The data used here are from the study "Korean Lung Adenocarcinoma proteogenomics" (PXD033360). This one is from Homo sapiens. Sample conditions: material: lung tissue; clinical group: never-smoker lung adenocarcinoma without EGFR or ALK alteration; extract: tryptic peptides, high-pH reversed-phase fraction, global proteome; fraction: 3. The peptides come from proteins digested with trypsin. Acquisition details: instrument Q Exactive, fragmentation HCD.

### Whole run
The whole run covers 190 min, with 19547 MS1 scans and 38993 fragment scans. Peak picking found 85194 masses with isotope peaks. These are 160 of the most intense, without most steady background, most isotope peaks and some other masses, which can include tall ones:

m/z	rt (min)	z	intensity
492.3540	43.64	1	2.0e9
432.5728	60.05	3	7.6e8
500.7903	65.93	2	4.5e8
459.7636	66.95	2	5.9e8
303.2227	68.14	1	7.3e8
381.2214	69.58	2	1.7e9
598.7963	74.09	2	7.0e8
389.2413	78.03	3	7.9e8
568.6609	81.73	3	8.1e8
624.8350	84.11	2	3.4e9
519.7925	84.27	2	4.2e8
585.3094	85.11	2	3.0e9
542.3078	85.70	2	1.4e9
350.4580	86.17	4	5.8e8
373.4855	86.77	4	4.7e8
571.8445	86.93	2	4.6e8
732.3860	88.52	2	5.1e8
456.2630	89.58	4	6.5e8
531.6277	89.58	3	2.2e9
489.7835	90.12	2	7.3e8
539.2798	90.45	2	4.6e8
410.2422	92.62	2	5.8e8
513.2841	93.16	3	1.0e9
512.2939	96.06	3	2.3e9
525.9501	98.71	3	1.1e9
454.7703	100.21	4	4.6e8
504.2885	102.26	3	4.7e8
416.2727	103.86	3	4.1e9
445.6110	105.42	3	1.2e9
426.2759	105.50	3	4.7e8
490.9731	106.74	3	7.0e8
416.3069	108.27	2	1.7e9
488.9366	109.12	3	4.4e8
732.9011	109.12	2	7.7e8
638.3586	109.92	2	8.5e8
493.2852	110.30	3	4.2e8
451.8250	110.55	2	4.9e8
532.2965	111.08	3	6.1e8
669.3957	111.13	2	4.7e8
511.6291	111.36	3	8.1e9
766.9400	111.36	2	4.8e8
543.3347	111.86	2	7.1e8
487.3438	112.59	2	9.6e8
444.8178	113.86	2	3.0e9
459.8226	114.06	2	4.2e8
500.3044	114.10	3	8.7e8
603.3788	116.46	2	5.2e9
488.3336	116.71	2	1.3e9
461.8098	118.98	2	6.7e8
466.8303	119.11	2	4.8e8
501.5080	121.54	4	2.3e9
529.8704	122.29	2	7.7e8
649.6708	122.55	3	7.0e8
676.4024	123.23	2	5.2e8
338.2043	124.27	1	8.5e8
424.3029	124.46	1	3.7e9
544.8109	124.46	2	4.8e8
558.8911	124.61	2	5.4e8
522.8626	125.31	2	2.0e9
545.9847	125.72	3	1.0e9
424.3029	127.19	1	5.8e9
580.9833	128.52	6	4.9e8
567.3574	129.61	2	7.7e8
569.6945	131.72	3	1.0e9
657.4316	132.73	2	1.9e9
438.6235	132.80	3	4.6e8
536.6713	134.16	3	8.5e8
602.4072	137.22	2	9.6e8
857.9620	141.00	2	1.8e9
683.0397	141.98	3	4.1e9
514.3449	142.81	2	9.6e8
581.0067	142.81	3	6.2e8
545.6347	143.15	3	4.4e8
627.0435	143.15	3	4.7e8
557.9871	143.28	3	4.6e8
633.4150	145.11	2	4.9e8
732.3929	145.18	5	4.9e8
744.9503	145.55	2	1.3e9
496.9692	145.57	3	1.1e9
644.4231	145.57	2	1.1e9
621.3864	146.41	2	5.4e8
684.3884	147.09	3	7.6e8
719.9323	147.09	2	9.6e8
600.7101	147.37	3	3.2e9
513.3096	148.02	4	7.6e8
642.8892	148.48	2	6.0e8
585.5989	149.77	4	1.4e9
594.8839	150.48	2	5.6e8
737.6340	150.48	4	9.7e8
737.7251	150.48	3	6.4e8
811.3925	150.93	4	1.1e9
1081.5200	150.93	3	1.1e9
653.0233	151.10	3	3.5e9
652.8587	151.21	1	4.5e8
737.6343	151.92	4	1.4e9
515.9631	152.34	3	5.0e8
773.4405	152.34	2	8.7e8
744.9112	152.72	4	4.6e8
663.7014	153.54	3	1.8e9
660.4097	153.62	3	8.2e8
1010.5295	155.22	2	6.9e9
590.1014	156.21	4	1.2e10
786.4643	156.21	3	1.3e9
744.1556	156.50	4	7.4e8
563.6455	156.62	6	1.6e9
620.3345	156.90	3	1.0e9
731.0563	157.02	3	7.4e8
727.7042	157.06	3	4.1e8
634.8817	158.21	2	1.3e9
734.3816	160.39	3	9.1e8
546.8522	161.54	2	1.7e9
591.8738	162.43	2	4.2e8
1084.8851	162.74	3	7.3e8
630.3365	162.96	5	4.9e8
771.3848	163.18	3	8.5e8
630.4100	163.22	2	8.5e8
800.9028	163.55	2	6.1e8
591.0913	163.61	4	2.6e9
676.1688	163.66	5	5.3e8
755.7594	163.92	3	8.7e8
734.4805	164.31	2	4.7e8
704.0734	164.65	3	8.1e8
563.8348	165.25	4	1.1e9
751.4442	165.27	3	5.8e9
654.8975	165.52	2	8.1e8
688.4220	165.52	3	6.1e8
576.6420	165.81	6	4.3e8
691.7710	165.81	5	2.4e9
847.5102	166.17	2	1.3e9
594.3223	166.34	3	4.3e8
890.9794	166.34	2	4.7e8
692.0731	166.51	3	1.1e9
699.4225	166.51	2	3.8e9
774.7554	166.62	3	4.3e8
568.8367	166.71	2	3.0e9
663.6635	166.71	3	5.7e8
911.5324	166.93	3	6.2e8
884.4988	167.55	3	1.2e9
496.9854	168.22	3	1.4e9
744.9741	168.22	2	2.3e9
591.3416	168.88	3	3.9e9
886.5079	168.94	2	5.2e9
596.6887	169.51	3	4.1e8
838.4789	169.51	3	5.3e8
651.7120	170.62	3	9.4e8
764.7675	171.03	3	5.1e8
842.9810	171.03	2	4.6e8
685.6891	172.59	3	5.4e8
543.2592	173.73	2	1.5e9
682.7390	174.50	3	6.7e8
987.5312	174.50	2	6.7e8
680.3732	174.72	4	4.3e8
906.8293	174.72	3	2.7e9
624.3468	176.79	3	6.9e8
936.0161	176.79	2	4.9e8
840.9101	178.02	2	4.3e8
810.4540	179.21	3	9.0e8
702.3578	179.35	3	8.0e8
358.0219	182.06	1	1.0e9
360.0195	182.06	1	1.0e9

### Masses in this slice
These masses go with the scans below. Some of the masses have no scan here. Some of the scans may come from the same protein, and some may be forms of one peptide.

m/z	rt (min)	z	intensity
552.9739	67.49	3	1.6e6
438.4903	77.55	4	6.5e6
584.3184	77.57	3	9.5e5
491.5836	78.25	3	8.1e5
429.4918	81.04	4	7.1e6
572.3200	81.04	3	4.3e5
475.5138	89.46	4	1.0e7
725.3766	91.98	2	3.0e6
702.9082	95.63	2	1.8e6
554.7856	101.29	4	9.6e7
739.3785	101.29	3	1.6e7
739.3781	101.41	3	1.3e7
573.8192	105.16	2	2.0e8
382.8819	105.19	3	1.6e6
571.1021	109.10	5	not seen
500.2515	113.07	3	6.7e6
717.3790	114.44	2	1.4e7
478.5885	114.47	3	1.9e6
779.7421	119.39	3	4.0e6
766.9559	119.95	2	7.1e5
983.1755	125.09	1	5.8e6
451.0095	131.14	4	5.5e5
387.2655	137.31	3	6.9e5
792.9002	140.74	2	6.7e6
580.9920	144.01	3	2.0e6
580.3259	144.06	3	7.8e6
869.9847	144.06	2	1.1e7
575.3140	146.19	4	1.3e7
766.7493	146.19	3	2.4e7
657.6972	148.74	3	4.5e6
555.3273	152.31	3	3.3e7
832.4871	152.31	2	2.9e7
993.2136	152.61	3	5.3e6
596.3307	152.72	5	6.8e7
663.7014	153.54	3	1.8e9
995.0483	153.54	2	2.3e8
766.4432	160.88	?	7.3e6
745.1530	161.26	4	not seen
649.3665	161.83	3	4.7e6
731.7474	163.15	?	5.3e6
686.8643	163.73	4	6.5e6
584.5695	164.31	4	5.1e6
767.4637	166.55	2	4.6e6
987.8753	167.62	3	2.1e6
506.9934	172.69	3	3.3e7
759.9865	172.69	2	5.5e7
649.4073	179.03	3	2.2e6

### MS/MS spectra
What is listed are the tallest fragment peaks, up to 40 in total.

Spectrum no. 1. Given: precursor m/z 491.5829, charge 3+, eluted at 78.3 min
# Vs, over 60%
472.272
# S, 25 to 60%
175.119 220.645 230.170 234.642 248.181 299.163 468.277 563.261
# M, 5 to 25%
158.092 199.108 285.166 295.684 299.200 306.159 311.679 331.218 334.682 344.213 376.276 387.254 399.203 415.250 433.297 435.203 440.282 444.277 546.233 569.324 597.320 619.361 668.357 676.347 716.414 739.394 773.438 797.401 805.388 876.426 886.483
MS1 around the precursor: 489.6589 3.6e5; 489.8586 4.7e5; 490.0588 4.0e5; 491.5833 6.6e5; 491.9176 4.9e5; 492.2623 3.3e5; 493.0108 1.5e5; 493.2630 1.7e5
Fragment matches: y1 +R at 175.119, y2 +M at 306.159, y3 +E at 435.203, y4 +Q at 563.261, y5 +I at 676.347, y6 +Q[+0.9840] at 805.388, y7 +A at 876.426, b1 +[+229.1629]-T at 331.218, b2 +H at 468.277, b2^2+ at 234.642, b3 +E at 597.320, b3^2+ at 299.163, b4 +A at 668.357, b4^2+ at 334.682, b5 +Q[+0.9840] at 797.401, b5^2+ at 399.203, y1-NH3 at 158.092, y4-NH3 at 546.233, a2 at 440.282, a3 at 569.324, whole tag at 230.170
Peptide: [+229.1629]-THEAQ[+0.9840]IQEMR
Reliability: confident

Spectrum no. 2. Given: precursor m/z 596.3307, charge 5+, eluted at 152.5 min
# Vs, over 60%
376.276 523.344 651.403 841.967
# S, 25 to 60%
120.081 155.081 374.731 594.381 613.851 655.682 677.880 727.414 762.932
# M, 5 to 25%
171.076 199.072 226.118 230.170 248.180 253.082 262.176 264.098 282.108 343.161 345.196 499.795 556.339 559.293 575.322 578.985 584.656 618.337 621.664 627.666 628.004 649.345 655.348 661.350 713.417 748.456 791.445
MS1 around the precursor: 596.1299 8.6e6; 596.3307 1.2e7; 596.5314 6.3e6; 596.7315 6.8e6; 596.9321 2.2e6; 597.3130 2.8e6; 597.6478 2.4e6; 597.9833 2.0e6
Fragment matches: y1 +K[+229.1629] at 376.276, y2 +F at 523.344, y2^2+ at 262.176, y3 +A at 594.381, y4 +G at 651.403, y5 +P at 748.456, y5^2+ at 374.731, b1 +[+229.1629]-D at 345.196, b3 +VD at 559.293, b7^2+ at 499.795, b8^2+ +L at 556.339, b9^2+ +D at 613.851, b10^2+ +Q at 677.880, b11^2+ +V at 727.414, b12^2+ +A at 762.932, b13^2+ +G at 791.445, internal-PG at 155.081, internal-PGA at 226.118, internal-DQV at 343.161, imm. F at 120.081, whole tag at 230.170
Peptide: [+229.1629]-DVDRIIGLDQVAGM[+15.9949]SETALPGAFK[+229.1629]
Reliability: fairly confident

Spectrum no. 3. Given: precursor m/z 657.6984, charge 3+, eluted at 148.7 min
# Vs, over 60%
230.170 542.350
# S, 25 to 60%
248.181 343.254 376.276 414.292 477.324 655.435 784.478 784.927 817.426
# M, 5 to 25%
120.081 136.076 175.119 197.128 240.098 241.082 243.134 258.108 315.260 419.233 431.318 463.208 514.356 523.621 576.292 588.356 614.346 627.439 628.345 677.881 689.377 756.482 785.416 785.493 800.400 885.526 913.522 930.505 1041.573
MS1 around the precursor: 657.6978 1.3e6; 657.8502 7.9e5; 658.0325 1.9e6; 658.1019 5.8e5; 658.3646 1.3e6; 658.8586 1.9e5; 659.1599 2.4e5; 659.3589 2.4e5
Fragment matches: y1 +K[+229.1629] at 376.276, y2 +T at 477.324, y3 +E[-18.0106] at 588.356, y5 +DN at 817.426, y6 +L at 930.505, b1 +[+229.1629]-I at 343.254, b2 +A at 414.292, b3 +Q at 542.350, b4 +L at 655.435, b5 +E at 784.478, b6 +E at 913.522, b7 +Q at 1041.573, y5-NH3 at 800.400, a1 at 315.260, a3 at 514.356, a4 at 627.439, a5 at 756.482, a6 at 885.526, internal-EQ-H2O at 240.098, internal-LE at 243.134, internal-EQ at 258.108, whole tag at 230.170
Peptide: [+229.1629]-IAQLEEQLDNE[-18.0106]TK[+229.1629]
Reliability: tentative
Not ruled out: [+229.1629]-IAQLEEQLD[-18.0106]NETK[+229.1629], tentative

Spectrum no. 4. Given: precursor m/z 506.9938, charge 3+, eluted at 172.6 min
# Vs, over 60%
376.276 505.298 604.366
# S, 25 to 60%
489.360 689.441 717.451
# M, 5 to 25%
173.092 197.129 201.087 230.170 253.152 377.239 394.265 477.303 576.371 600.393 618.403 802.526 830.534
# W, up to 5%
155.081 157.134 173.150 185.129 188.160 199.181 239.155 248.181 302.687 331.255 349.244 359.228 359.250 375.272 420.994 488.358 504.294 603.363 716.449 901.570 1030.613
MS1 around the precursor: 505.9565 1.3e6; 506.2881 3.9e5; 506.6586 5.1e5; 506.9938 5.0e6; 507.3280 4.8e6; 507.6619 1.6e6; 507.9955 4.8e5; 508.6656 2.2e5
Fragment matches: y1 +K[+229.1629] at 376.276, y2 +L at 489.360, y3 +E at 618.403, y4 +A at 689.441, y5 +L at 802.526, b1 +[+229.1629]-F at 377.239, b2 +Q at 505.298, b3 +V at 604.366, b4 +L at 717.451, b5 +L at 830.534, b6 +A at 901.570, b7 +E at 1030.613, y1-NH3 at 359.250, y3-H2O at 600.393, a1 at 349.244, a2 at 477.303, a3 at 576.371, internal-LA-CO at 157.134, internal-AE-CO at 173.092, internal-LA at 185.129, internal-AE at 201.087, whole tag at 230.170
Peptide: [+229.1629]-FQVLLAELK[+229.1629]
Reliability: confident

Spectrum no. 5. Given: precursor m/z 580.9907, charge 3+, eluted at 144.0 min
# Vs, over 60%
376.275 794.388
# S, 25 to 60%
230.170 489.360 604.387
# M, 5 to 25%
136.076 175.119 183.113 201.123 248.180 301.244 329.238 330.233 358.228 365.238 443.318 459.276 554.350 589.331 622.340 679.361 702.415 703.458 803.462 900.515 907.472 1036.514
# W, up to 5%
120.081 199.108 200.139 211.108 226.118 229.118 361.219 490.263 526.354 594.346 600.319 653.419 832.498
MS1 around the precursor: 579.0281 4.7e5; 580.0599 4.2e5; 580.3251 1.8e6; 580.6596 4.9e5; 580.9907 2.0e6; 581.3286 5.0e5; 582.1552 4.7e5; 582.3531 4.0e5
Fragment matches: y1 +K[+229.1629] at 376.275, y2 +L at 489.360, y3 +D at 604.387, y4 +V at 703.458, y5 +E at 832.498, b1 +[+229.1629]-Q at 358.228, b2 +T at 459.276, b3 +Y at 622.340, b4 +G at 679.361, b5 +D at 794.388, b6 +I at 907.472, b7 +E at 1036.514, a1 at 330.233, a3 at 594.346, internal-DI-CO at 201.123, internal-DI at 229.118, imm. Y at 136.076, whole tag at 230.170
Peptide: [+229.1629]-QTYGDIEVDLK[+229.1629] at M+2
Reliability: fairly confident

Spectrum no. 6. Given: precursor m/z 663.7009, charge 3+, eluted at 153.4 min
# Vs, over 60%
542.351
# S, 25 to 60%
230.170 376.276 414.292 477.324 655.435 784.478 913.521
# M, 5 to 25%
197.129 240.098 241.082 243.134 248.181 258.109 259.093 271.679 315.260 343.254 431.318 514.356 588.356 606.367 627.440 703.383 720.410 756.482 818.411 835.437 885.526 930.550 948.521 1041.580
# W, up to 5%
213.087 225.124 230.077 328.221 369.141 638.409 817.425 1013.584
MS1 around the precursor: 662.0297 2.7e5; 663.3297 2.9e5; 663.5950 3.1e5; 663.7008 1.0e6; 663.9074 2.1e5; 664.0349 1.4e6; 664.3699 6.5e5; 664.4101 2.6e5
Fragment matches: y1 +K[+229.1629] at 376.276, y2 +T at 477.324, y3 +E at 606.367, y4 +N at 720.410, y5 +D at 835.437, y6 +L at 948.521, b1 +[+229.1629]-I at 343.254, b2 +A at 414.292, b3 +Q at 542.351, b4 +L at 655.435, b5 +E at 784.478, b6 +E at 913.521, b7 +Q at 1041.580, y3-H2O at 588.356, y4-NH3 at 703.383, y5-H2O at 817.425, y5-NH3 at 818.411, b4-NH3 at 638.409, a1 at 315.260, a3 at 514.356, a4 at 627.440, a5 at 756.482, a6 at 885.526, a7 at 1013.584, internal-LE-H2O at 225.124, internal-DN at 230.077, internal-EQ-H2O at 240.098, internal-EE-H2O at 241.082, internal-LE at 243.134, internal-EQ at 258.109, internal-EE at 259.093, whole tag at 230.170
Peptide: [+229.1629]-IAQLEEQLDNETK[+229.1629]
Reliability: confident

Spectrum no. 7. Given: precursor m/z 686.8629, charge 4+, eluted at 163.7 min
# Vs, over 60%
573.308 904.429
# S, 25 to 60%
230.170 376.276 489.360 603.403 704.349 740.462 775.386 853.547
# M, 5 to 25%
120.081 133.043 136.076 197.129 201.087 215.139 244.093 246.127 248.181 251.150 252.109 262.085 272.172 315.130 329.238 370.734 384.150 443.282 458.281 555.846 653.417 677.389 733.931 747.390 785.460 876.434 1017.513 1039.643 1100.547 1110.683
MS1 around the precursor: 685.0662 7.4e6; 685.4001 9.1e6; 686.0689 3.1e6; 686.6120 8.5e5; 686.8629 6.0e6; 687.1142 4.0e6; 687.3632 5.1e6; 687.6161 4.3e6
Fragment matches: y1 +K[+229.1629] at 376.276, y2 +L at 489.360, y3 +N at 603.403, y4 +H at 740.462, y4^2+ at 370.734, y5 +L at 853.547, y7 +SV at 1039.643, y8 +A at 1110.683, y8^2+ at 555.846, y10^2+ +NE at 677.389, y11^2+ +L at 733.931, b1 +[+229.1629]-V at 329.238, b2 +E at 458.281, b3 +D at 573.308, b4 +M at 704.349, b5 +A at 775.386, b6 +E at 904.429, b7 +L at 1017.513, b8-H2O at 1100.547, a5 at 747.390, a6 at 876.434, internal-LT-H2O at 197.129, internal-AE at 201.087, internal-LT at 215.139, internal-NE at 244.093, internal-LH at 251.150, internal-HN at 252.109, internal-TC[+57.0215] at 262.085, internal-NEA at 315.130, imm. C(cam) at 133.043, whole tag at 230.170
Peptide: [+229.1629]-VEDMAELTC[+57.0215]LNEASVLHNLK[+229.1629]
Reliability: confident

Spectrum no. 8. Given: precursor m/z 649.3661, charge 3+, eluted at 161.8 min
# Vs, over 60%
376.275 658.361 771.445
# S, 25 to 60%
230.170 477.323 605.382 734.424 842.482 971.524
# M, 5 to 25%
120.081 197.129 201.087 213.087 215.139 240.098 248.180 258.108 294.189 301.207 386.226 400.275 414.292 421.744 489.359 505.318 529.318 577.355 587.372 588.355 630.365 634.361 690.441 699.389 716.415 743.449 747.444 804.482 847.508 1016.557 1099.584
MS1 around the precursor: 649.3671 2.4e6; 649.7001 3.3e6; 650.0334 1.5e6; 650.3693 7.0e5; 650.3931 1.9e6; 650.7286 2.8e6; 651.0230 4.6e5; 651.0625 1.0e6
Fragment matches: y1 +K[+229.1629] at 376.275, y2 +T at 477.323, y3 +Q at 605.382, y4 +E at 734.424, y5 +L at 847.508, b1 +[+229.1629]-A at 301.207, b2 +V at 400.275, b3 +E at 529.318, b4 +E at 658.361, b5 +L at 771.445, b6 +A at 842.482, b7 +E at 971.524, b8 +Q at 1099.584, y3-H2O at 587.372, y3-NH3 at 588.355, y3-H2O^2+ at 294.189, y4-H2O at 716.415, a4 at 630.365, a5 at 743.449, internal-AE at 201.087, internal-EQ-H2O at 240.098, internal-EQ at 258.108, whole tag at 230.170
Peptide: [+229.1629]-AVEELAEQLEQTK[+229.1629]
Reliability: confident

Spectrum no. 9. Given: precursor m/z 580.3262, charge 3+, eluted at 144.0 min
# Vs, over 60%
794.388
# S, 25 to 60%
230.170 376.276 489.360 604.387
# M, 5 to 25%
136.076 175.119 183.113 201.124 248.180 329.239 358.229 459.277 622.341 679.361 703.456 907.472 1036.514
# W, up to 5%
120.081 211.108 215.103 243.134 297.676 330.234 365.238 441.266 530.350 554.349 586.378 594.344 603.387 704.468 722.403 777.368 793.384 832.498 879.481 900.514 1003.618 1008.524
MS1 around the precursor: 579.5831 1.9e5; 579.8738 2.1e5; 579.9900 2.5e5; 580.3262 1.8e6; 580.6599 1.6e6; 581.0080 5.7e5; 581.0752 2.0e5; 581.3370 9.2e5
Fragment matches: y1 +K[+229.1629] at 376.276, y2 +L at 489.360, y3 +D at 604.387, y4 +V at 703.456, y5 +E at 832.498, b1 +[+229.1629]-Q at 358.229, b2 +T at 459.277, b3 +Y at 622.341, b4 +G at 679.361, b5 +D at 794.388, b6 +I at 907.472, b7 +E at 1036.514, y3-H2O at 586.378, b2-H2O at 441.266, b5-NH3 at 777.368, a1 at 330.234, a3 at 594.344, a6 at 879.481, a7 at 1008.524, internal-VD at 215.103, internal-IE at 243.134, imm. Y at 136.076, whole tag at 230.170
Peptide: [+229.1629]-QTYGDIEVDLK[+229.1629]
Reliability: confident

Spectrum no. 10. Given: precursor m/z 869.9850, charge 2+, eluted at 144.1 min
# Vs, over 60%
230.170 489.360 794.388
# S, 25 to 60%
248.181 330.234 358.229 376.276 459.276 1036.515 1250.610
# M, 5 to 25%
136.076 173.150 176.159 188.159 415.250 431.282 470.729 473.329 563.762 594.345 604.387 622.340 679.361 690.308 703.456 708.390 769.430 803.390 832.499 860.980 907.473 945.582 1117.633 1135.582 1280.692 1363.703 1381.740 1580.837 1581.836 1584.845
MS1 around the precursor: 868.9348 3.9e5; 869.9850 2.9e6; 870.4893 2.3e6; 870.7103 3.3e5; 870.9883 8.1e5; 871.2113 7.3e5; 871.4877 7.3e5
The same neutral mass as scan 9, at another charge and at about the same time. Shared peaks include scan 9's b5, b6, b7, y1, y2, y3, y4 and y5.
Fragment matches: y1 +K[+229.1629] at 376.276, y2 +L at 489.360, y3 +D at 604.387, y4 +V at 703.456, y5 +E at 832.499, y6 +I at 945.582, y8 +GD at 1117.633, y9 +Y at 1280.692, y10 +T at 1381.740, b1 +[+229.1629]-Q at 358.229, b2 +T at 459.276, b3 +Y at 622.340, b4 +G at 679.361, b5 +D at 794.388, b6 +I at 907.473, b7 +E at 1036.515, b8 +V at 1135.582, b9 +D at 1250.610, b10 +L at 1363.703, a1 at 330.234, a2 at 431.282, a3 at 594.345, prec-H2O^2+ at 860.980, imm. Y at 136.076, whole tag at 230.170
Peptide: [+229.1629]-QTYGDIEVDLK[+229.1629]
Reliability: confident

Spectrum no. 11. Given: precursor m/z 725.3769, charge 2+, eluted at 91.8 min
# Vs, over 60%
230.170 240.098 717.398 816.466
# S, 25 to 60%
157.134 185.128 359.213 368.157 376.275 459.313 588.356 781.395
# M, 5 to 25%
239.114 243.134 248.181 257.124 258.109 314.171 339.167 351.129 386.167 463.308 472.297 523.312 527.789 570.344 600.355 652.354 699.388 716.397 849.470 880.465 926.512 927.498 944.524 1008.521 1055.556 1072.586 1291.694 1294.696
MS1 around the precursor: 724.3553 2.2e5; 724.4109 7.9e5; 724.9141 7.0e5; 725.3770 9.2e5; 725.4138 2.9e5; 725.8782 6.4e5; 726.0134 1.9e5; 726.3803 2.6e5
Fragment matches: y1 +K[+229.1629] at 376.275, y2 +M[+15.9949] at 523.312, y3 +E at 652.354, y4 +E at 781.395, y5 +V at 880.465, y6 +Q at 1008.521, b2 +AL at 185.128, b3 +E at 314.171, y2-CH4SO at 459.313, y3-CH4SO at 588.356, y4-CH4SO at 717.398, y5-CH4SO at 816.466, y6-CH4SO at 944.524, y7-CH4SO at 1072.586, a2 at 157.134, internal-EQQ-H2O at 368.157, internal-EQQ at 386.167, whole tag at 230.170
Peptide: ALEQQVEEM[+15.9949]K[+229.1629]
Reliability: confident

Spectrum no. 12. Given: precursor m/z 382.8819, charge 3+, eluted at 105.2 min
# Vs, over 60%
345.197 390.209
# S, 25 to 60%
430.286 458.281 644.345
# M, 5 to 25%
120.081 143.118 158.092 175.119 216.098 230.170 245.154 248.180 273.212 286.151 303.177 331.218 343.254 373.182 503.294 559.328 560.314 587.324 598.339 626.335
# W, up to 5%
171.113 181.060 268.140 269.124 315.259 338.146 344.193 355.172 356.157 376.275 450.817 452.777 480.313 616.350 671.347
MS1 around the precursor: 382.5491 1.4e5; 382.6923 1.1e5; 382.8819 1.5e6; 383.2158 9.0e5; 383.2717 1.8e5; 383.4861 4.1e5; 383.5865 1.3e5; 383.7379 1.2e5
Fragment matches: y1 +R at 175.119, y2 +Q at 303.177, y3 +S at 390.209, y4 +L at 503.294, y5 +G at 560.314, b1 +[+229.1629]-D at 345.197, b2 +L at 458.281, b3 +E at 587.324, b4 +G at 644.345, y1-NH3 at 158.092, y2-NH3 at 286.151, y3-NH3 at 373.182, y6-H2O at 671.347, b4-H2O at 626.335, a2 at 430.286, a3 at 559.328, a4 at 616.350, internal-GL-CO at 143.118, internal-GL at 171.113, internal-SQ at 216.098, whole tag at 230.170
Peptide: [+229.1629]-DLEGLSQR
Reliability: confident

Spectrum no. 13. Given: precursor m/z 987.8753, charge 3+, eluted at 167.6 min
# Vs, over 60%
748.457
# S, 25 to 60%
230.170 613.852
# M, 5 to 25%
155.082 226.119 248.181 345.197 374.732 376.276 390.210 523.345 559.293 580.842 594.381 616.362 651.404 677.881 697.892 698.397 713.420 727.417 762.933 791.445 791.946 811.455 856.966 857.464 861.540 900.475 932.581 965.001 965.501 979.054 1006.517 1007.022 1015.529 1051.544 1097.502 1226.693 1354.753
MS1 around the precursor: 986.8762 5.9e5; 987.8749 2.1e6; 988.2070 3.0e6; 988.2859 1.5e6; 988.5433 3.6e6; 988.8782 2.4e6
Compared with scan 2, the neutral mass is about 16.01 Da lighter. Recurring here: scan 2's b12^2+, b13^2+, y1, y2, y3, y4, y5 and y5^2+.
Fragment matches: y1 +K[+229.1629] at 376.276, y2 +F at 523.345, y3 +A at 594.381, y4 +G at 651.404, y5 +P at 748.457, y5^2+ at 374.732, y6 +L at 861.540, y7 +A at 932.581, b1 +[+229.1629]-D at 345.197, b3 +VD at 559.293, b9 at 1226.693, b9^2+ at 613.852, b10 +Q at 1354.753, b10^2+ at 677.881, b11^2+ +V at 727.417, b12^2+ +A at 762.933, b13^2+ +G at 791.445, b14^2+ +M at 856.966, b15^2+ +S at 900.475, b16^2+ +E at 965.001, b17^2+ +T at 1015.529, b5-NH3 at 811.455, b17-H2O^2+ at 1006.517, b17-NH3^2+ at 1007.022, internal-PG at 155.082, internal-PGA at 226.119, whole tag at 230.170, b13^2+ iso1 at 791.946, b14^2+ iso1 at 857.464, b16^2+ iso1 at 965.501
Peptide: [+229.1629]-DVDRIIGLDQVAGMSETALPGAFK[+229.1629]
Reliability: confident

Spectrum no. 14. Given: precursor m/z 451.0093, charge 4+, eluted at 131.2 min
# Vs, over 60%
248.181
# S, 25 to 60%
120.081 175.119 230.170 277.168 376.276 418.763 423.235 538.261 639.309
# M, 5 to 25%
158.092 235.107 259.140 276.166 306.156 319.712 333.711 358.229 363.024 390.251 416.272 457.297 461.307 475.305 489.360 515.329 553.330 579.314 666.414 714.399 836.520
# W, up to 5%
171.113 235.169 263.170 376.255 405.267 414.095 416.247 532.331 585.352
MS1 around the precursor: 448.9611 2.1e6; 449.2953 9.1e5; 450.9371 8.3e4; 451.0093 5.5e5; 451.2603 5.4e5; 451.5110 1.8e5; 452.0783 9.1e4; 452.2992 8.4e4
Fragment matches: y1 +R at 175.119, y2 +T at 276.166, y3 +F at 423.235, y4 +D at 538.261, y5 +T at 639.309, b2 +[+229.1629]-VS at 416.272, b3 +H at 553.330, b3^2+ at 277.168, b4 +L at 666.414, b4^2+ at 333.711, b5^2+ +L at 390.251, b6 +G at 836.520, b6^2+ at 418.763, b7^2+ +I at 475.305, b8^2+ +N at 532.331, y1-NH3 at 158.092, y2-NH3 at 259.140, internal-LG at 171.113, imm. F at 120.081, whole tag at 230.170
Peptide: [+229.1629]-VSHLLGINVTDFTR
Reliability: confident

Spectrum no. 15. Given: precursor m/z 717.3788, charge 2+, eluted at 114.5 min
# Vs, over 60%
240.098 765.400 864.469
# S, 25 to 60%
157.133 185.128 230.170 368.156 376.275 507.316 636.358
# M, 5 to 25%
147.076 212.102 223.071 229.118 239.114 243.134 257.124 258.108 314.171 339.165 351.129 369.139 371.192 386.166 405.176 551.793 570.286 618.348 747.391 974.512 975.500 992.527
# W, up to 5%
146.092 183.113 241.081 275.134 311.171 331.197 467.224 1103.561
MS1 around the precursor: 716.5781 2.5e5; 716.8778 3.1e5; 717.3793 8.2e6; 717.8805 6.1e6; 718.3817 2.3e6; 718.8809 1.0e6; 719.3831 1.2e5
Compared with scan 11, the neutral mass is about 16.00 Da lighter. Recurring here: that scan's b2, b3 and y1. Shifted by that mass: scan 11's y2 to 507.316, y3 to 636.358, y4 to 765.400, y5 to 864.469, y6 to 992.527.
Fragment matches: y1 +K[+229.1629] at 376.275, y2 +M at 507.316, y3 +E at 636.358, y4 +E at 765.400, y5 +V at 864.469, y6 +Q at 992.527, b2 +AL at 185.128, b3 +E at 314.171, b5 +QQ at 570.286, y3-H2O at 618.348, y4-H2O at 747.391, y6-H2O at 974.512, y6-NH3 at 975.500, y7-NH3 at 1103.561, y7-H2O^2+ at 551.793, a2 at 157.133, internal-VE at 229.118, internal-EQ-H2O at 240.098, internal-LE at 243.134, internal-QQ at 257.124, internal-EQ at 258.108, internal-EQQ-H2O at 368.156, internal-LEQ at 371.192, internal-EQQ at 386.166, whole tag at 230.170
Peptide: ALEQQVEEMK[+229.1629]
Reliability: confident

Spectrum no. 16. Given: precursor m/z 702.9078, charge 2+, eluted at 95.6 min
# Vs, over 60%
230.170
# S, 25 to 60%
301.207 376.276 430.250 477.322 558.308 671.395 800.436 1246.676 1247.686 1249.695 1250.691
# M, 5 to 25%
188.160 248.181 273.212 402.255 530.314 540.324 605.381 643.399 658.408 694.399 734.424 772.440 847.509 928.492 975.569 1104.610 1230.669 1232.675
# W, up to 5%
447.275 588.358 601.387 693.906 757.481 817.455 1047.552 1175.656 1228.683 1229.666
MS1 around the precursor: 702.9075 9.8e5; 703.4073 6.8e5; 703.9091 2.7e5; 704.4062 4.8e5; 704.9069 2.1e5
Compared with scan 8, the neutral mass is about 541.28 Da lighter. The peaks in common include scan 8's b1, y1, y2, y3, y4 and y5. Shifted by that mass: that scan's b7 to 430.250 (b2 here), b8 to 558.308 (b3 here).
Fragment matches: y1 +K[+229.1629] at 376.276, y2 +T at 477.322, y3 +Q at 605.381, y4 +E at 734.424, y5 +L at 847.509, y6 +Q at 975.569, y7 +E at 1104.610, b1 +[+229.1629]-A at 301.207, b2 +E at 430.250, b3 +Q at 558.308, b4 +L at 671.395, b5 +E at 800.436, b6 +Q at 928.492, y3-NH3 at 588.358, a1 at 273.212, a2 at 402.255, a3 at 530.314, a4 at 643.399, a5 at 772.440, prec-H2O^2+ at 693.906, prec-NH3^2+ at 694.399, whole tag at 230.170
Peptide: [+229.1629]-AEQLEQTK[+229.1629]
Reliability: confident

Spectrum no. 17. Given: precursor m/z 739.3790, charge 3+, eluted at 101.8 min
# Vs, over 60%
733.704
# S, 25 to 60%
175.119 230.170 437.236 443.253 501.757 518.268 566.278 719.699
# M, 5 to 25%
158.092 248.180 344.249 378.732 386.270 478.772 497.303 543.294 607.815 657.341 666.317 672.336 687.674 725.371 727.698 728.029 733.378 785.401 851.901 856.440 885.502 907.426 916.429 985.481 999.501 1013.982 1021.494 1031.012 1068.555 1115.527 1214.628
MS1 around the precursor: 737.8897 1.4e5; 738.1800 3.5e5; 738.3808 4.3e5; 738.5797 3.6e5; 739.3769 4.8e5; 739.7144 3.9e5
Fragment matches: y1 +R at 175.119, y5 at 518.268, y8^2+ +AQR at 437.236, y9^2+ +E at 501.757, y10^2+ +E at 566.278, y12^2+ +AE at 666.317, y15^2+ +LEE at 851.901, b1 +[+229.1629]-R at 386.270, b4^2+ +QLE at 378.732, b5 +E at 885.502, b5^2+ at 443.253, b6^2+ +A at 478.772, b7^2+ +E at 543.294, b8 +E at 1214.628, b8^2+ at 607.815, b9^2+ +E at 672.336, y1-NH3 at 158.092, y6-NH3 at 657.341, y7-NH3 at 785.401, y8-NH3 at 856.440, y9-NH3 at 985.481, y16-NH3^2+ at 907.426, b2-NH3 at 497.303, b7-NH3 at 1068.555, prec-H2O^3+ at 733.378, prec-NH3^3+ at 733.704, whole tag at 230.170
Peptide: [+229.1629]-RQLEEAEEEAQRANASR
Reliability: confident

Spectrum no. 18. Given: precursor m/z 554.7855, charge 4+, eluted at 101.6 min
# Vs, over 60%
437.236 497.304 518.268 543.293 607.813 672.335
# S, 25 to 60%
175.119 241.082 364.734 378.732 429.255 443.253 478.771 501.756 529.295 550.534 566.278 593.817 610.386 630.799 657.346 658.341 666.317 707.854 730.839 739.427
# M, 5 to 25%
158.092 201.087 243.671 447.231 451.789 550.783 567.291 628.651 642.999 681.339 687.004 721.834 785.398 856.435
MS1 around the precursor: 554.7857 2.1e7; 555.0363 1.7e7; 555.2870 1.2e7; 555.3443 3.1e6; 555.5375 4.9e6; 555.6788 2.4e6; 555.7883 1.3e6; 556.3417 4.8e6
Same neutral mass as scan 17, at another charge and at about the same time. Shared peaks include scan 17's b8^2+, b9^2+, y1, y5, y8^2+, y9^2+, y10^2+ and y12^2+.
Fragment matches: y1 +R at 175.119, y4 +NAS at 447.231, y5 +A at 518.268, y8^2+ +AQR at 437.236, y9^2+ +E at 501.756, y10^2+ +E at 566.278, y11^2+ +E at 630.799, y12^2+ +A at 666.317, y13^2+ +E at 730.839, b4^2+ at 378.732, b5^2+ +E at 443.253, b6^2+ +A at 478.771, b7^2+ +E at 543.293, b8^2+ +E at 607.813, b9^2+ +E at 672.335, b10^2+ +A at 707.854, b14^3+ at 628.651, b16^3+ +AS at 681.339, y1-NH3 at 158.092, y6-NH3 at 657.346, y7-NH3 at 785.398, y8-NH3 at 856.435, y13-H2O^2+ at 721.834, b2-NH3 at 497.304, b3-NH3 at 610.386, b4-NH3 at 739.427, prec-NH3^4+ at 550.534, internal-EA at 201.087, prec-NH3^4+ iso1 at 550.783
Peptide: [+229.1629]-RQLEEAEEEAQRANASR
Reliability: confident

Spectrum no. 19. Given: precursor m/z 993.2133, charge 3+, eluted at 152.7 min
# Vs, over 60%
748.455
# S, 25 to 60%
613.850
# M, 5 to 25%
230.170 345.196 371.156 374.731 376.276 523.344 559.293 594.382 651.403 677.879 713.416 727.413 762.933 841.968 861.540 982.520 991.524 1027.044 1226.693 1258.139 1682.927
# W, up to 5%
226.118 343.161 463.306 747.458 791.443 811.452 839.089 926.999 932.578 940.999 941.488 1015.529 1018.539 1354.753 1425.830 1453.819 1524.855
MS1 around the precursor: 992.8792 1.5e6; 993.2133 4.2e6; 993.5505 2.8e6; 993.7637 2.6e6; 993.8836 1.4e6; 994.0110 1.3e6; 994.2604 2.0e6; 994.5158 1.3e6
Same neutral mass as scan 2, at another charge and at about the same time. Recurring here: scan 2's b12^2+, b13^2+, y1, y2, y3, y4, y5 and y5^2+.
Fragment matches: y1 +K[+229.1629] at 376.276, y2 +F at 523.344, y3 +A at 594.382, y4 +G at 651.403, y5 +P at 748.455, y5^2+ at 374.731, y6 +L at 861.540, y7 +A at 932.578, b1 +[+229.1629]-D at 345.196, b3 +VD at 559.293, b9 at 1226.693, b9^2+ at 613.850, b10 +Q at 1354.753, b10^2+ at 677.879, b11 +V at 1453.819, b11^2+ at 727.413, b12 +A at 1524.855, b12^2+ at 762.933, b13^2+ +G at 791.443, b5-NH3 at 811.452, a11 at 1425.830, internal-PGA at 226.118, internal-DQV at 343.161, whole tag at 230.170
Peptide: [+229.1629]-DVDRIIGLDQVAGM[+15.9949]SETALPGAFK[+229.1629]
Reliability: fairly confident

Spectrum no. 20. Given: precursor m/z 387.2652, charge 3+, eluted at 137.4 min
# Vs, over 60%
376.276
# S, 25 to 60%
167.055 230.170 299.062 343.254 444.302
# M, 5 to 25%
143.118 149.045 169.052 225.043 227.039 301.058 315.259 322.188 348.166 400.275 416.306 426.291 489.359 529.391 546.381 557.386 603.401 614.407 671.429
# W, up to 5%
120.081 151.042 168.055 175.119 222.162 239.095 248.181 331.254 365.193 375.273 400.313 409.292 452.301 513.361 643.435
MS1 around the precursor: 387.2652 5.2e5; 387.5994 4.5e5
Fragment matches: y1 +K[+229.1629] at 376.276, y2 +I at 489.359, y3 +G at 546.381, y4 +G at 603.401, b1 +[+229.1629]-L at 343.254, b2 +T at 444.302, b3 +I at 557.386, b4 +G at 614.407, b5 +G at 671.429, b2-H2O at 426.291, a1 at 315.259, a2 at 416.306, a3 at 529.391, a5 at 643.435, whole tag at 230.170
Peptide: [+229.1629]-LTIGGIK[+229.1629]
Reliability: confident

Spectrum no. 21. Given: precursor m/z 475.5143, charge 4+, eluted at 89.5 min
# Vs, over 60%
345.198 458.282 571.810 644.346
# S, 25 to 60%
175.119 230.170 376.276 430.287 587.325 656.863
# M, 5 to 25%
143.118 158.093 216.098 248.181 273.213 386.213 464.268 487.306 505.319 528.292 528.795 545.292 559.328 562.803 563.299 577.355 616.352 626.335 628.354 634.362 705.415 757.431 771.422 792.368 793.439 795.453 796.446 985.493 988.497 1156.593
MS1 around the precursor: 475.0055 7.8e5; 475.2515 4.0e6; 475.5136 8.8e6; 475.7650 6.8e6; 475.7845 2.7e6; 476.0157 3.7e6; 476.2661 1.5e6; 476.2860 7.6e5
Against scan 12, this peptide measures about 752.40 Da heavier. The peaks in common include that scan's b1, b2, b3 and b4.
Fragment matches: y1 +K[+229.1629] at 376.276, y2 +E at 505.319, y3 +E at 634.362, y4 +H at 771.422, y4^2+ at 386.213, y5^2+ +R at 464.268, y6^2+ +Q at 528.292, y7^2+ +S at 571.810, y8^2+ +L at 628.354, y9^2+ +G at 656.863, b1 +[+229.1629]-D at 345.198, b2 +L at 458.282, b3 +E at 587.325, b4 +G at 644.346, b5 +L at 757.431, y2-H2O at 487.306, y3-H2O at 616.352, y7-H2O^2+ at 562.803, y7-NH3^2+ at 563.299, b4-H2O at 626.335, a2 at 430.287, a3 at 559.328, internal-SQ at 216.098, whole tag at 230.170, y6^2+ iso1 at 528.795
Peptide: [+229.1629]-DLEGLSQRHEEK[+229.1629]
Reliability: confident

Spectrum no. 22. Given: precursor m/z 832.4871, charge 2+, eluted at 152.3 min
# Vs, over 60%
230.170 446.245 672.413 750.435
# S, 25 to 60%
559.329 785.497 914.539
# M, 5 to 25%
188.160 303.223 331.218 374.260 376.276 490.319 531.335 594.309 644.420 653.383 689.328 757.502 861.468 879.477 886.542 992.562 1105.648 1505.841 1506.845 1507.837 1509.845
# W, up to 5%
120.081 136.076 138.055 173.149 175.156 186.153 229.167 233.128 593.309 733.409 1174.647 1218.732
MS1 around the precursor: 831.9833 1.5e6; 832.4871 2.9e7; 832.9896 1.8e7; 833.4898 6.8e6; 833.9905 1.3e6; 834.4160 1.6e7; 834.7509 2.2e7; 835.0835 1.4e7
Fragment matches: y1 +K[+229.1629] at 376.276, y2 +N at 490.319, y3 +Y at 653.383, y4 +P at 750.435, y5 +E at 879.477, y6 +L at 992.562, y7 +L at 1105.648, y8 +L at 1218.732, b1 +[+229.1629]-T at 331.218, b2 +D at 446.245, b3 +L at 559.329, b4 +L at 672.413, b5 +L at 785.497, b6 +E at 914.539, b8 +PY at 1174.647, y4-NH3 at 733.409, y5-H2O at 861.468, a1 at 303.223, a3 at 531.335, a4 at 644.420, a5 at 757.502, a6 at 886.542, imm. Y at 136.076, whole tag at 230.170
Peptide: [+229.1629]-TDLLLEPYNK[+229.1629]
Reliability: confident

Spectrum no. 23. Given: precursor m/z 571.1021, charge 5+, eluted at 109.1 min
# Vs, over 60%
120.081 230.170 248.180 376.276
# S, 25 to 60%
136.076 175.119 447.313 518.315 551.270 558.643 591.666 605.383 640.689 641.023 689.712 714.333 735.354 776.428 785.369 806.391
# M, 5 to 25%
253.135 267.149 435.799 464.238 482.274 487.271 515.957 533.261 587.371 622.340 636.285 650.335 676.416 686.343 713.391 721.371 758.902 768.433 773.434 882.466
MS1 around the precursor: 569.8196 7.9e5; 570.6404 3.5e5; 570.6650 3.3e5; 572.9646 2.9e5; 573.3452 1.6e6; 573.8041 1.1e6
Fragment matches: y1 +K[+229.1629] at 376.276, y3^2+ +HK[+229.1629] at 435.799, y7^3+ at 482.274, y8^2+ +T at 773.434, y8^3+ at 515.957, y9^3+ +Q at 558.643, y10^3+ +V at 591.666, y11^3+ +F at 640.689, y12^3+ +F at 689.712, y13^3+ +A at 713.391, b2 +[+229.1629]-M[+15.9949]S at 464.238, b3 +S at 551.270, b4 +Y at 714.333, b5 +A at 785.369, b3-CH4SO at 487.271, b3-H2O at 533.261, b4-CH4SO at 650.335, b5-CH4SO at 721.371, a4 at 686.343, imm. F at 120.081, imm. Y at 136.076, whole tag at 230.170, y11^3+ iso1 at 641.023
Peptide: [+229.1629]-M[+15.9949]SSYAFFVQTC[+57.0215]REEHK[+229.1629]K[+229.1629]
Reliability: confident

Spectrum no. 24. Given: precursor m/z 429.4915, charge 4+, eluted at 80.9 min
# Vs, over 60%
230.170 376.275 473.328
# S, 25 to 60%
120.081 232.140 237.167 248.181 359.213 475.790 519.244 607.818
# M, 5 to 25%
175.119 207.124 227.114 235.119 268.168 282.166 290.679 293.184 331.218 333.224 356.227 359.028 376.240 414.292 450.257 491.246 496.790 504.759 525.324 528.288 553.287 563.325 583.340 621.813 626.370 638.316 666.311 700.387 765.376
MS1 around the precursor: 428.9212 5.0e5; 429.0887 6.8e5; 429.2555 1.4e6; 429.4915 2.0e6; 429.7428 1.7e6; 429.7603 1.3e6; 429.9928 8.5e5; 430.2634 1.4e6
Fragment matches: y1 +K[+229.1629] at 376.275, y2 +P at 473.328, y2^2+ at 237.167, y6^2+ at 475.790, y7^2+ +V at 525.324, b1 +[+229.1629]-E at 359.213, b2 +C[+57.0215] at 519.244, b3 +F at 666.311, b4 +V at 765.376, b6^2+ +SR at 504.759, b7^2+ +P at 553.287, b8^2+ +H at 621.813, a1 at 331.218, a2 at 491.246, a3 at 638.316, internal-PH-CO at 207.124, internal-PH at 235.119, imm. F at 120.081, whole tag at 230.170
Peptide: [+229.1629]-EC[+57.0215]FVSRPHPK[+229.1629]
Reliability: confident

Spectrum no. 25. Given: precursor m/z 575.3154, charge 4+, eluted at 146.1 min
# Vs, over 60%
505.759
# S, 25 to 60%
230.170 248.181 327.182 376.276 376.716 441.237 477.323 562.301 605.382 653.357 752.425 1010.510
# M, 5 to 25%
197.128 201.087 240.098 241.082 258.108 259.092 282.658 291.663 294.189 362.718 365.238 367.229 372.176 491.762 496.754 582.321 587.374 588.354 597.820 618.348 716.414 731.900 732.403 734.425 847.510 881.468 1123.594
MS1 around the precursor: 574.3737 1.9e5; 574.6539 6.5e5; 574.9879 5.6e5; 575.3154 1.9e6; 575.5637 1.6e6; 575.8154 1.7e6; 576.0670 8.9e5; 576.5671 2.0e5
Against scan 8, the neutral mass is about 352.16 Da heavier. Shared peaks include that scan's y1, y2, y3, y4 and y5. Shifted by that mass: scan 8's b1 to 653.357 (b4 here), b2 to 752.425 (b5 here), b3 to 881.468 (b6 here), b4 to 1010.510 (b7 here), b5 to 1123.594 (b8 here).
Fragment matches: y1 +K[+229.1629] at 376.276, y2 +T at 477.323, y3 +Q at 605.382, y4 +E at 734.425, y5 +L at 847.510, b1 +[+229.1629]-H at 367.229, b3 +SQ at 582.321, b3^2+ at 291.663, b4 +A at 653.357, b4^2+ at 327.182, b5 +V at 752.425, b5^2+ at 376.716, b6 +E at 881.468, b6^2+ at 441.237, b7 +E at 1010.510, b7^2+ at 505.759, b8 +L at 1123.594, b8^2+ at 562.301, b9^2+ +A at 597.820, y3-H2O at 587.374, y3-NH3 at 588.354, y3-H2O^2+ at 294.189, y4-H2O at 716.414, b3-H2O^2+ at 282.658, b7-H2O^2+ at 496.754, internal-AE at 201.087, internal-EQ-H2O at 240.098, internal-EE-H2O at 241.082, internal-EQ at 258.108, internal-EE at 259.092, internal-EEL at 372.176, whole tag at 230.170
Peptide: [+229.1629]-HSQAVEELAEQLEQTK[+229.1629]
Reliability: confident

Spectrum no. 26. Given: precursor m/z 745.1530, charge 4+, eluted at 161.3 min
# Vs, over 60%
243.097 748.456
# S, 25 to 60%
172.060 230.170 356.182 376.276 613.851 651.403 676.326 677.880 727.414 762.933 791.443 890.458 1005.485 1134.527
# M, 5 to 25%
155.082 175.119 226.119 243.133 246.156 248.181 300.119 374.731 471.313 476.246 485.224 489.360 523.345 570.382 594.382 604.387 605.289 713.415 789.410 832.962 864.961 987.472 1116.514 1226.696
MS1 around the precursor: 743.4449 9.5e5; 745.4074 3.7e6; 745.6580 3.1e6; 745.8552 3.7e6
The same neutral mass as scan 2, in a different charge state, but 9 min later. The peaks in common include scan 2's b12^2+, b13^2+, y1, y2, y3, y4, y5 and y5^2+.
Fragment matches: y1 +K[+229.1629] at 376.276, y2 +F at 523.345, y3 +A at 594.382, y4 +G at 651.403, y5 +P at 748.456, y5^2+ at 374.731, b9 at 1226.696, b9^2+ at 613.851, b10^2+ +Q at 677.880, b11^2+ +V at 727.414, b12^2+ +A at 762.933, b13^2+ +G at 791.443, b14^2+ +M[+15.9949] at 864.961, internal-PGA at 226.119, whole tag at 230.170
Peptide: [+229.1629]-DVDRIIGLDQVAGM[+15.9949]SETALPGAFK[+229.1629]
Reliability: fairly confident

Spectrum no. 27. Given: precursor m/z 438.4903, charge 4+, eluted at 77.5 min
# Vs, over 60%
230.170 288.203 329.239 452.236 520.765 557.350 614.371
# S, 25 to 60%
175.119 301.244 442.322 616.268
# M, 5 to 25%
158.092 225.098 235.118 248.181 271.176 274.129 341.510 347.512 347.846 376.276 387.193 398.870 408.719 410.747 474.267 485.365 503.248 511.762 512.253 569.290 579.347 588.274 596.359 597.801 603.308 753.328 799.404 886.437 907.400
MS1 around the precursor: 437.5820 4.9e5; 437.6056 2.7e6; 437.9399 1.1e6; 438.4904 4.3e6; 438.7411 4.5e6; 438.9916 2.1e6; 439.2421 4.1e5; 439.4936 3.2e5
Fragment matches: y1 +R at 175.119, y2 +I at 288.203, y4 +GE at 474.267, y5 +E at 603.308, y7^2+ +GR at 408.719, y8^2+ +S at 452.236, y9^2+ +H at 520.765, y9^3+ at 347.512, y10^2+ +P at 569.290, y11^2+ +G at 597.801, y11^3+ at 398.870, b1 +[+229.1629]-V at 329.239, b2 +I at 442.322, b3 +D at 557.350, b4 +G at 614.371, y1-NH3 at 158.092, y2-NH3 at 271.176, y7-NH3 at 799.404, y8-NH3 at 886.437, y9-H2O^2+ at 511.762, y9-NH3^2+ at 512.253, b4-H2O at 596.359, a1 at 301.244, internal-HS at 225.098, internal-PH at 235.118, whole tag at 230.170, y9^3+ iso1 at 347.846
Peptide: [+229.1629]-VIDGPHSGREGEIR
Reliability: confident

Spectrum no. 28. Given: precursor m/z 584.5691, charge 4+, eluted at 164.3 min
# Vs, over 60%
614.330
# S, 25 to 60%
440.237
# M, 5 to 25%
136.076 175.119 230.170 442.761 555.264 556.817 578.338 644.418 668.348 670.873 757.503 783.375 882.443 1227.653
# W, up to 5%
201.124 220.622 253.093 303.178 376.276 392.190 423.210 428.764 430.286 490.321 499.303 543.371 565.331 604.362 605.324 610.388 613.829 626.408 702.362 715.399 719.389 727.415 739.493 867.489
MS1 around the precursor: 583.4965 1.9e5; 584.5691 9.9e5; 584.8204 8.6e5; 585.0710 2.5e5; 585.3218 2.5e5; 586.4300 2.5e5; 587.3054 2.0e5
Fragment matches: y1 +R at 175.119, y2 +Q at 303.178, y3 +H at 440.237, y3^2+ at 220.622, y4 +D at 555.264, y5 +L at 668.348, y6 +D at 783.375, y6^2+ at 392.190, y7 +V at 882.443, b5^2+ at 442.761, b6^2+ +L at 499.303, b7^2+ +D at 556.817, b8 +D at 1227.653, b8^2+ at 614.330, b9^2+ +L at 670.873, b10^2+ +L at 727.415, y3-NH3 at 423.210, b3-NH3 at 610.388, b5-NH3 at 867.489, b8-H2O^2+ at 605.324, internal-DH at 253.093, whole tag at 230.170
Peptide: [+229.1629]-RLQQELDDLLVDLDHQR
Reliability: confident

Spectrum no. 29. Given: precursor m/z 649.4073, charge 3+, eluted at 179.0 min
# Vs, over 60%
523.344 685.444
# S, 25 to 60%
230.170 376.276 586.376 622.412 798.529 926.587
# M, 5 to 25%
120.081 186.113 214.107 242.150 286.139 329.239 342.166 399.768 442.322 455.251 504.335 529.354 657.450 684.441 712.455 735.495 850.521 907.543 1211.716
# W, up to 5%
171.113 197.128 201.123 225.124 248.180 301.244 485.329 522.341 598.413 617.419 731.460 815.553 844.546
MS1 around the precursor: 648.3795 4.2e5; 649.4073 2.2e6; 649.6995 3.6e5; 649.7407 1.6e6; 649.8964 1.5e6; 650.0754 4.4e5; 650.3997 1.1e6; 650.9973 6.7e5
Fragment matches: y1 +K[+229.1629] at 376.276, y2 +F at 523.344, y3 +V at 622.412, y4 +I at 735.495, y5 +N[+0.9840] at 850.521, y6 +G at 907.543, b1 +[+229.1629]-V at 329.239, b2 +I at 442.322, b3 +S at 529.354, b4 +G at 586.376, b5 +V at 685.444, b6 +L at 798.529, b7 +Q at 926.587, b10 +LGN[+0.9840] at 1211.716, a1 at 301.244, a5 at 657.450, internal-LG at 171.113, internal-IS at 201.123, internal-LQ at 242.150, internal-LGN[+0.9840] at 286.139, imm. F at 120.081, whole tag at 230.170
Peptide: [+229.1629]-VISGVLQLGN[+0.9840]IVFK[+229.1629]
Reliability: confident

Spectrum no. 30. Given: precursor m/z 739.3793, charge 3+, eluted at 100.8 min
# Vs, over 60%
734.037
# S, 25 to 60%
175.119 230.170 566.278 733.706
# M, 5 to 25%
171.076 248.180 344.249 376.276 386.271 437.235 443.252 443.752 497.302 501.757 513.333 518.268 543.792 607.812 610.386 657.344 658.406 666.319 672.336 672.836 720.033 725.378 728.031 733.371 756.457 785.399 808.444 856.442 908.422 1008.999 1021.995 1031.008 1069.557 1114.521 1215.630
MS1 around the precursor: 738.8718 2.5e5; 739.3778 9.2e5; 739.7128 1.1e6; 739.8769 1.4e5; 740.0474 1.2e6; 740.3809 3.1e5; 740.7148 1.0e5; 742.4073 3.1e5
Same precursor as scan 17. The peaks in common include that scan's b8^2+, b9^2+, y1, y5, y8^2+, y9^2+, y10^2+ and y12^2+.
Fragment matches: y1 +R at 175.119, y5 at 518.268, y8^2+ +AQR at 437.235, y9^2+ +E at 501.757, y10^2+ +E at 566.278, y12^2+ +AE at 666.319, b1 +[+229.1629]-R at 386.271, b4 +QLE at 756.457, b5^2+ +E at 443.252, b8^2+ +AEE at 607.812, b9^2+ +E at 672.336, y6-NH3 at 657.344, y7-NH3 at 785.399, y8-NH3 at 856.442, y10-NH3 at 1114.521, b2-NH3 at 497.302, b3-NH3 at 610.386, prec-H2O^3+ at 733.371, prec-NH3^3+ at 733.706, whole tag at 230.170, b5^2+ iso1 at 443.752, prec-NH3^3+ iso1 at 734.037
Peptide: [+229.1629]-RQLEEAEEEAQRANASR
Reliability: confident

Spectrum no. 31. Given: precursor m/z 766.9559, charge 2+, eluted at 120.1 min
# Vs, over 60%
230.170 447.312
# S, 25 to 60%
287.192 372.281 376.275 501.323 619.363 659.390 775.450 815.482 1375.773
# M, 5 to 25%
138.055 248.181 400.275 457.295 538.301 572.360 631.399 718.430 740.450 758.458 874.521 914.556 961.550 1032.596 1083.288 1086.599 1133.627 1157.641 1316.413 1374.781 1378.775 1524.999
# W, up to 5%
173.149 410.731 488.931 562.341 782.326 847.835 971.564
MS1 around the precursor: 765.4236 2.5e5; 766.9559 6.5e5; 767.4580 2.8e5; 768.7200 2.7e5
Fragment matches: y1 +K[+229.1629] at 376.275, y2 +A at 447.312, y3 +D at 562.341, y4 +G at 619.363, y5 +V at 718.430, y6 +G at 775.450, y7 +V at 874.521, y8 +S at 961.550, y9 +A at 1032.596, y10 +T at 1133.627, b1 +[+229.1629]-G at 287.192, b2 +L at 400.275, b3 +T at 501.323, b4 +A at 572.360, b5 +S at 659.390, b6 +V at 758.458, b7 +G at 815.482, b8 +V at 914.556, b9 +G at 971.564, b10 +D at 1086.599, b11 +A at 1157.641, b6-H2O at 740.450, a2 at 372.281, a5 at 631.399, whole tag at 230.170
Peptide: [+229.1629]-GLTASVGVGDAK[+229.1629]
Reliability: confident

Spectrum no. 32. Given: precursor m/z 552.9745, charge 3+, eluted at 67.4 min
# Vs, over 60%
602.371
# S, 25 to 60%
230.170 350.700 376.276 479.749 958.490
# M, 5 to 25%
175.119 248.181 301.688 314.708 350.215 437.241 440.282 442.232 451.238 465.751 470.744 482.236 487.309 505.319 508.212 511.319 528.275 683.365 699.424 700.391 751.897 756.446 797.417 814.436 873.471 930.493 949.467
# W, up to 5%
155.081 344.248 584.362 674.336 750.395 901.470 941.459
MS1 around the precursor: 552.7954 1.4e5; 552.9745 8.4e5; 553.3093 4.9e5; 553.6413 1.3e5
Fragment matches: y1 +K[+229.1629] at 376.276, y2 +E at 505.319, y3 +P at 602.371, y3^2+ at 301.688, y4 +P at 699.424, y4^2+ at 350.215, y5 +G at 756.446, b5 at 700.391, b5^2+ at 350.700, b7 +GG at 814.436, b8 +S at 901.470, b8^2+ at 451.238, b9 +G at 958.490, b9^2+ at 479.749, b10^2+ +P at 528.275, y2-H2O at 487.309, y3-H2O at 584.362, b2-NH3 at 440.282, b3-NH3 at 511.319, b5-NH3 at 683.365, b7-NH3 at 797.417, b8-H2O^2+ at 442.232, b9-NH3 at 941.459, b9-H2O^2+ at 470.744, a8 at 873.471, a9 at 930.493, internal-GP at 155.081, whole tag at 230.170
Peptide: [+229.1629]-RAAGDGGSGPPEK[+229.1629]
Reliability: confident

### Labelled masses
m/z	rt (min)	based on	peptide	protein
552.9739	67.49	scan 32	[+229.1629]-RAAGDGGSGPPEK[+229.1629]	RNF40
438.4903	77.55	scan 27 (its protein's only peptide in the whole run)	[+229.1629]-VIDGPHSGREGEIR	SUPT5H (rests on one peptide)
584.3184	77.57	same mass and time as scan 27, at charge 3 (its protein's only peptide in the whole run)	[+229.1629]-VIDGPHSGREGEIR	SUPT5H (rests on one peptide)
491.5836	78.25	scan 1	[+229.1629]-THEAQ[+0.9840]IQEMR	MYH9
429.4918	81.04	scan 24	[+229.1629]-EC[+57.0215]FVSRPHPK[+229.1629]	RIGI
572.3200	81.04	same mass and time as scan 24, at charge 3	[+229.1629]-EC[+57.0215]FVSRPHPK[+229.1629]	RIGI
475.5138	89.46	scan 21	[+229.1629]-DLEGLSQRHEEK[+229.1629]	MYH9
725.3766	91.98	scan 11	ALEQQVEEM[+15.9949]K[+229.1629]	MYH9
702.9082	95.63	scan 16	[+229.1629]-AEQLEQTK[+229.1629]	MYH9
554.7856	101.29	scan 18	[+229.1629]-RQLEEAEEEAQRANASR	MYH9
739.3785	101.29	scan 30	[+229.1629]-RQLEEAEEEAQRANASR	MYH9
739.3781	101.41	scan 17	[+229.1629]-RQLEEAEEEAQRANASR	MYH9
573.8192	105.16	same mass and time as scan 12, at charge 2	[+229.1629]-DLEGLSQR	MYH9
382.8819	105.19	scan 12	[+229.1629]-DLEGLSQR	MYH9
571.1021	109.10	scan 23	[+229.1629]-M[+15.9949]SSYAFFVQTC[+57.0215]REEHK[+229.1629]K[+229.1629]	HMGB1 (or a close relative)
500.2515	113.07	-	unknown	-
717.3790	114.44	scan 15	ALEQQVEEMK[+229.1629]	MYH9
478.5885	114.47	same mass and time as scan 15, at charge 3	ALEQQVEEMK[+229.1629]	MYH9
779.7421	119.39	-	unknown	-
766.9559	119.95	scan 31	[+229.1629]-GLTASVGVGDAK[+229.1629]	RIGI
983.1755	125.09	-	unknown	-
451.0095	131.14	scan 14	[+229.1629]-VSHLLGINVTDFTR	MYH9
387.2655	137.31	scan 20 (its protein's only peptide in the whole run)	[+229.1629]-LTIGGIK[+229.1629]	NAPSA (rests on one peptide)
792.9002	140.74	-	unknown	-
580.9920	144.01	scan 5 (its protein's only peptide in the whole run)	[+229.1629]-QTYGDIEVDLK[+229.1629] at M+2	PTPRC (rests on one peptide)
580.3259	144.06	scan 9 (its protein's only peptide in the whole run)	[+229.1629]-QTYGDIEVDLK[+229.1629]	PTPRC (rests on one peptide)
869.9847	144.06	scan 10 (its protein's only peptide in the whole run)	[+229.1629]-QTYGDIEVDLK[+229.1629]	PTPRC (rests on one peptide)
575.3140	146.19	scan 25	[+229.1629]-HSQAVEELAEQLEQTK[+229.1629]	MYH9
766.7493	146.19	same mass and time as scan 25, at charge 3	[+229.1629]-HSQAVEELAEQLEQTK[+229.1629]	MYH9
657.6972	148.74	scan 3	[+229.1629]-IAQLEEQLDNE[-18.0106]TK[+229.1629] (site uncertain)	MYH9
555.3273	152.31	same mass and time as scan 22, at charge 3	[+229.1629]-TDLLLEPYNK[+229.1629]	MYH9
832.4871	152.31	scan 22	[+229.1629]-TDLLLEPYNK[+229.1629]	MYH9
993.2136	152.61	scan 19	[+229.1629]-DVDRIIGLDQVAGM[+15.9949]SETALPGAFK[+229.1629]	MYH9
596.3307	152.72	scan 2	[+229.1629]-DVDRIIGLDQVAGM[+15.9949]SETALPGAFK[+229.1629]	MYH9
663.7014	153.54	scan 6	[+229.1629]-IAQLEEQLDNETK[+229.1629]	MYH9
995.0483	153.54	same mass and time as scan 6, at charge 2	[+229.1629]-IAQLEEQLDNETK[+229.1629]	MYH9
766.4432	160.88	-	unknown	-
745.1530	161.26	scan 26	[+229.1629]-DVDRIIGLDQVAGM[+15.9949]SETALPGAFK[+229.1629]	MYH9
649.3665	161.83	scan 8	[+229.1629]-AVEELAEQLEQTK[+229.1629]	MYH9
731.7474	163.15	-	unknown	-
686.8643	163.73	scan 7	[+229.1629]-VEDMAELTC[+57.0215]LNEASVLHNLK[+229.1629]	MYH9 (or a close relative)
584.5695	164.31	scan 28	[+229.1629]-RLQQELDDLLVDLDHQR	MYH9
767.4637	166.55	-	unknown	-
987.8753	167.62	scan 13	[+229.1629]-DVDRIIGLDQVAGMSETALPGAFK[+229.1629]	MYH9
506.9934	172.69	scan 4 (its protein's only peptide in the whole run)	[+229.1629]-FQVLLAELK[+229.1629]	COMMD4 (rests on one peptide)
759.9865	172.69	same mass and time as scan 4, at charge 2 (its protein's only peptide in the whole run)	[+229.1629]-FQVLLAELK[+229.1629]	COMMD4 (rests on one peptide)
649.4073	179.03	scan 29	[+229.1629]-VISGVLQLGN[+0.9840]IVFK[+229.1629]	MYH9

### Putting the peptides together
- Scans 1, 2, 3, 6, 7, 8, 11, 12, 13, 14, 15, 16, 17, 18, 19, 21, 22, 25, 26, 28, 29 and 30: 15 peptides of Myosin-9 (MYH9, P35579). These scans cover residues 83-102, 290-299, 342-355, 374-387, 614-637, 1182-1191, 1194-1209, 1393-1404, 1417-1433, 1529-1538, 1816-1828 and 1877-1893 of its 1960 residues. 1 of the peptides could also come from a close relative.
- Scans 24 and 31: 2 peptides of Antiviral innate immune response receptor RIG-I (RIGI, O95786). These scans cover residues 407-418 and 840-849 of its 925 residues.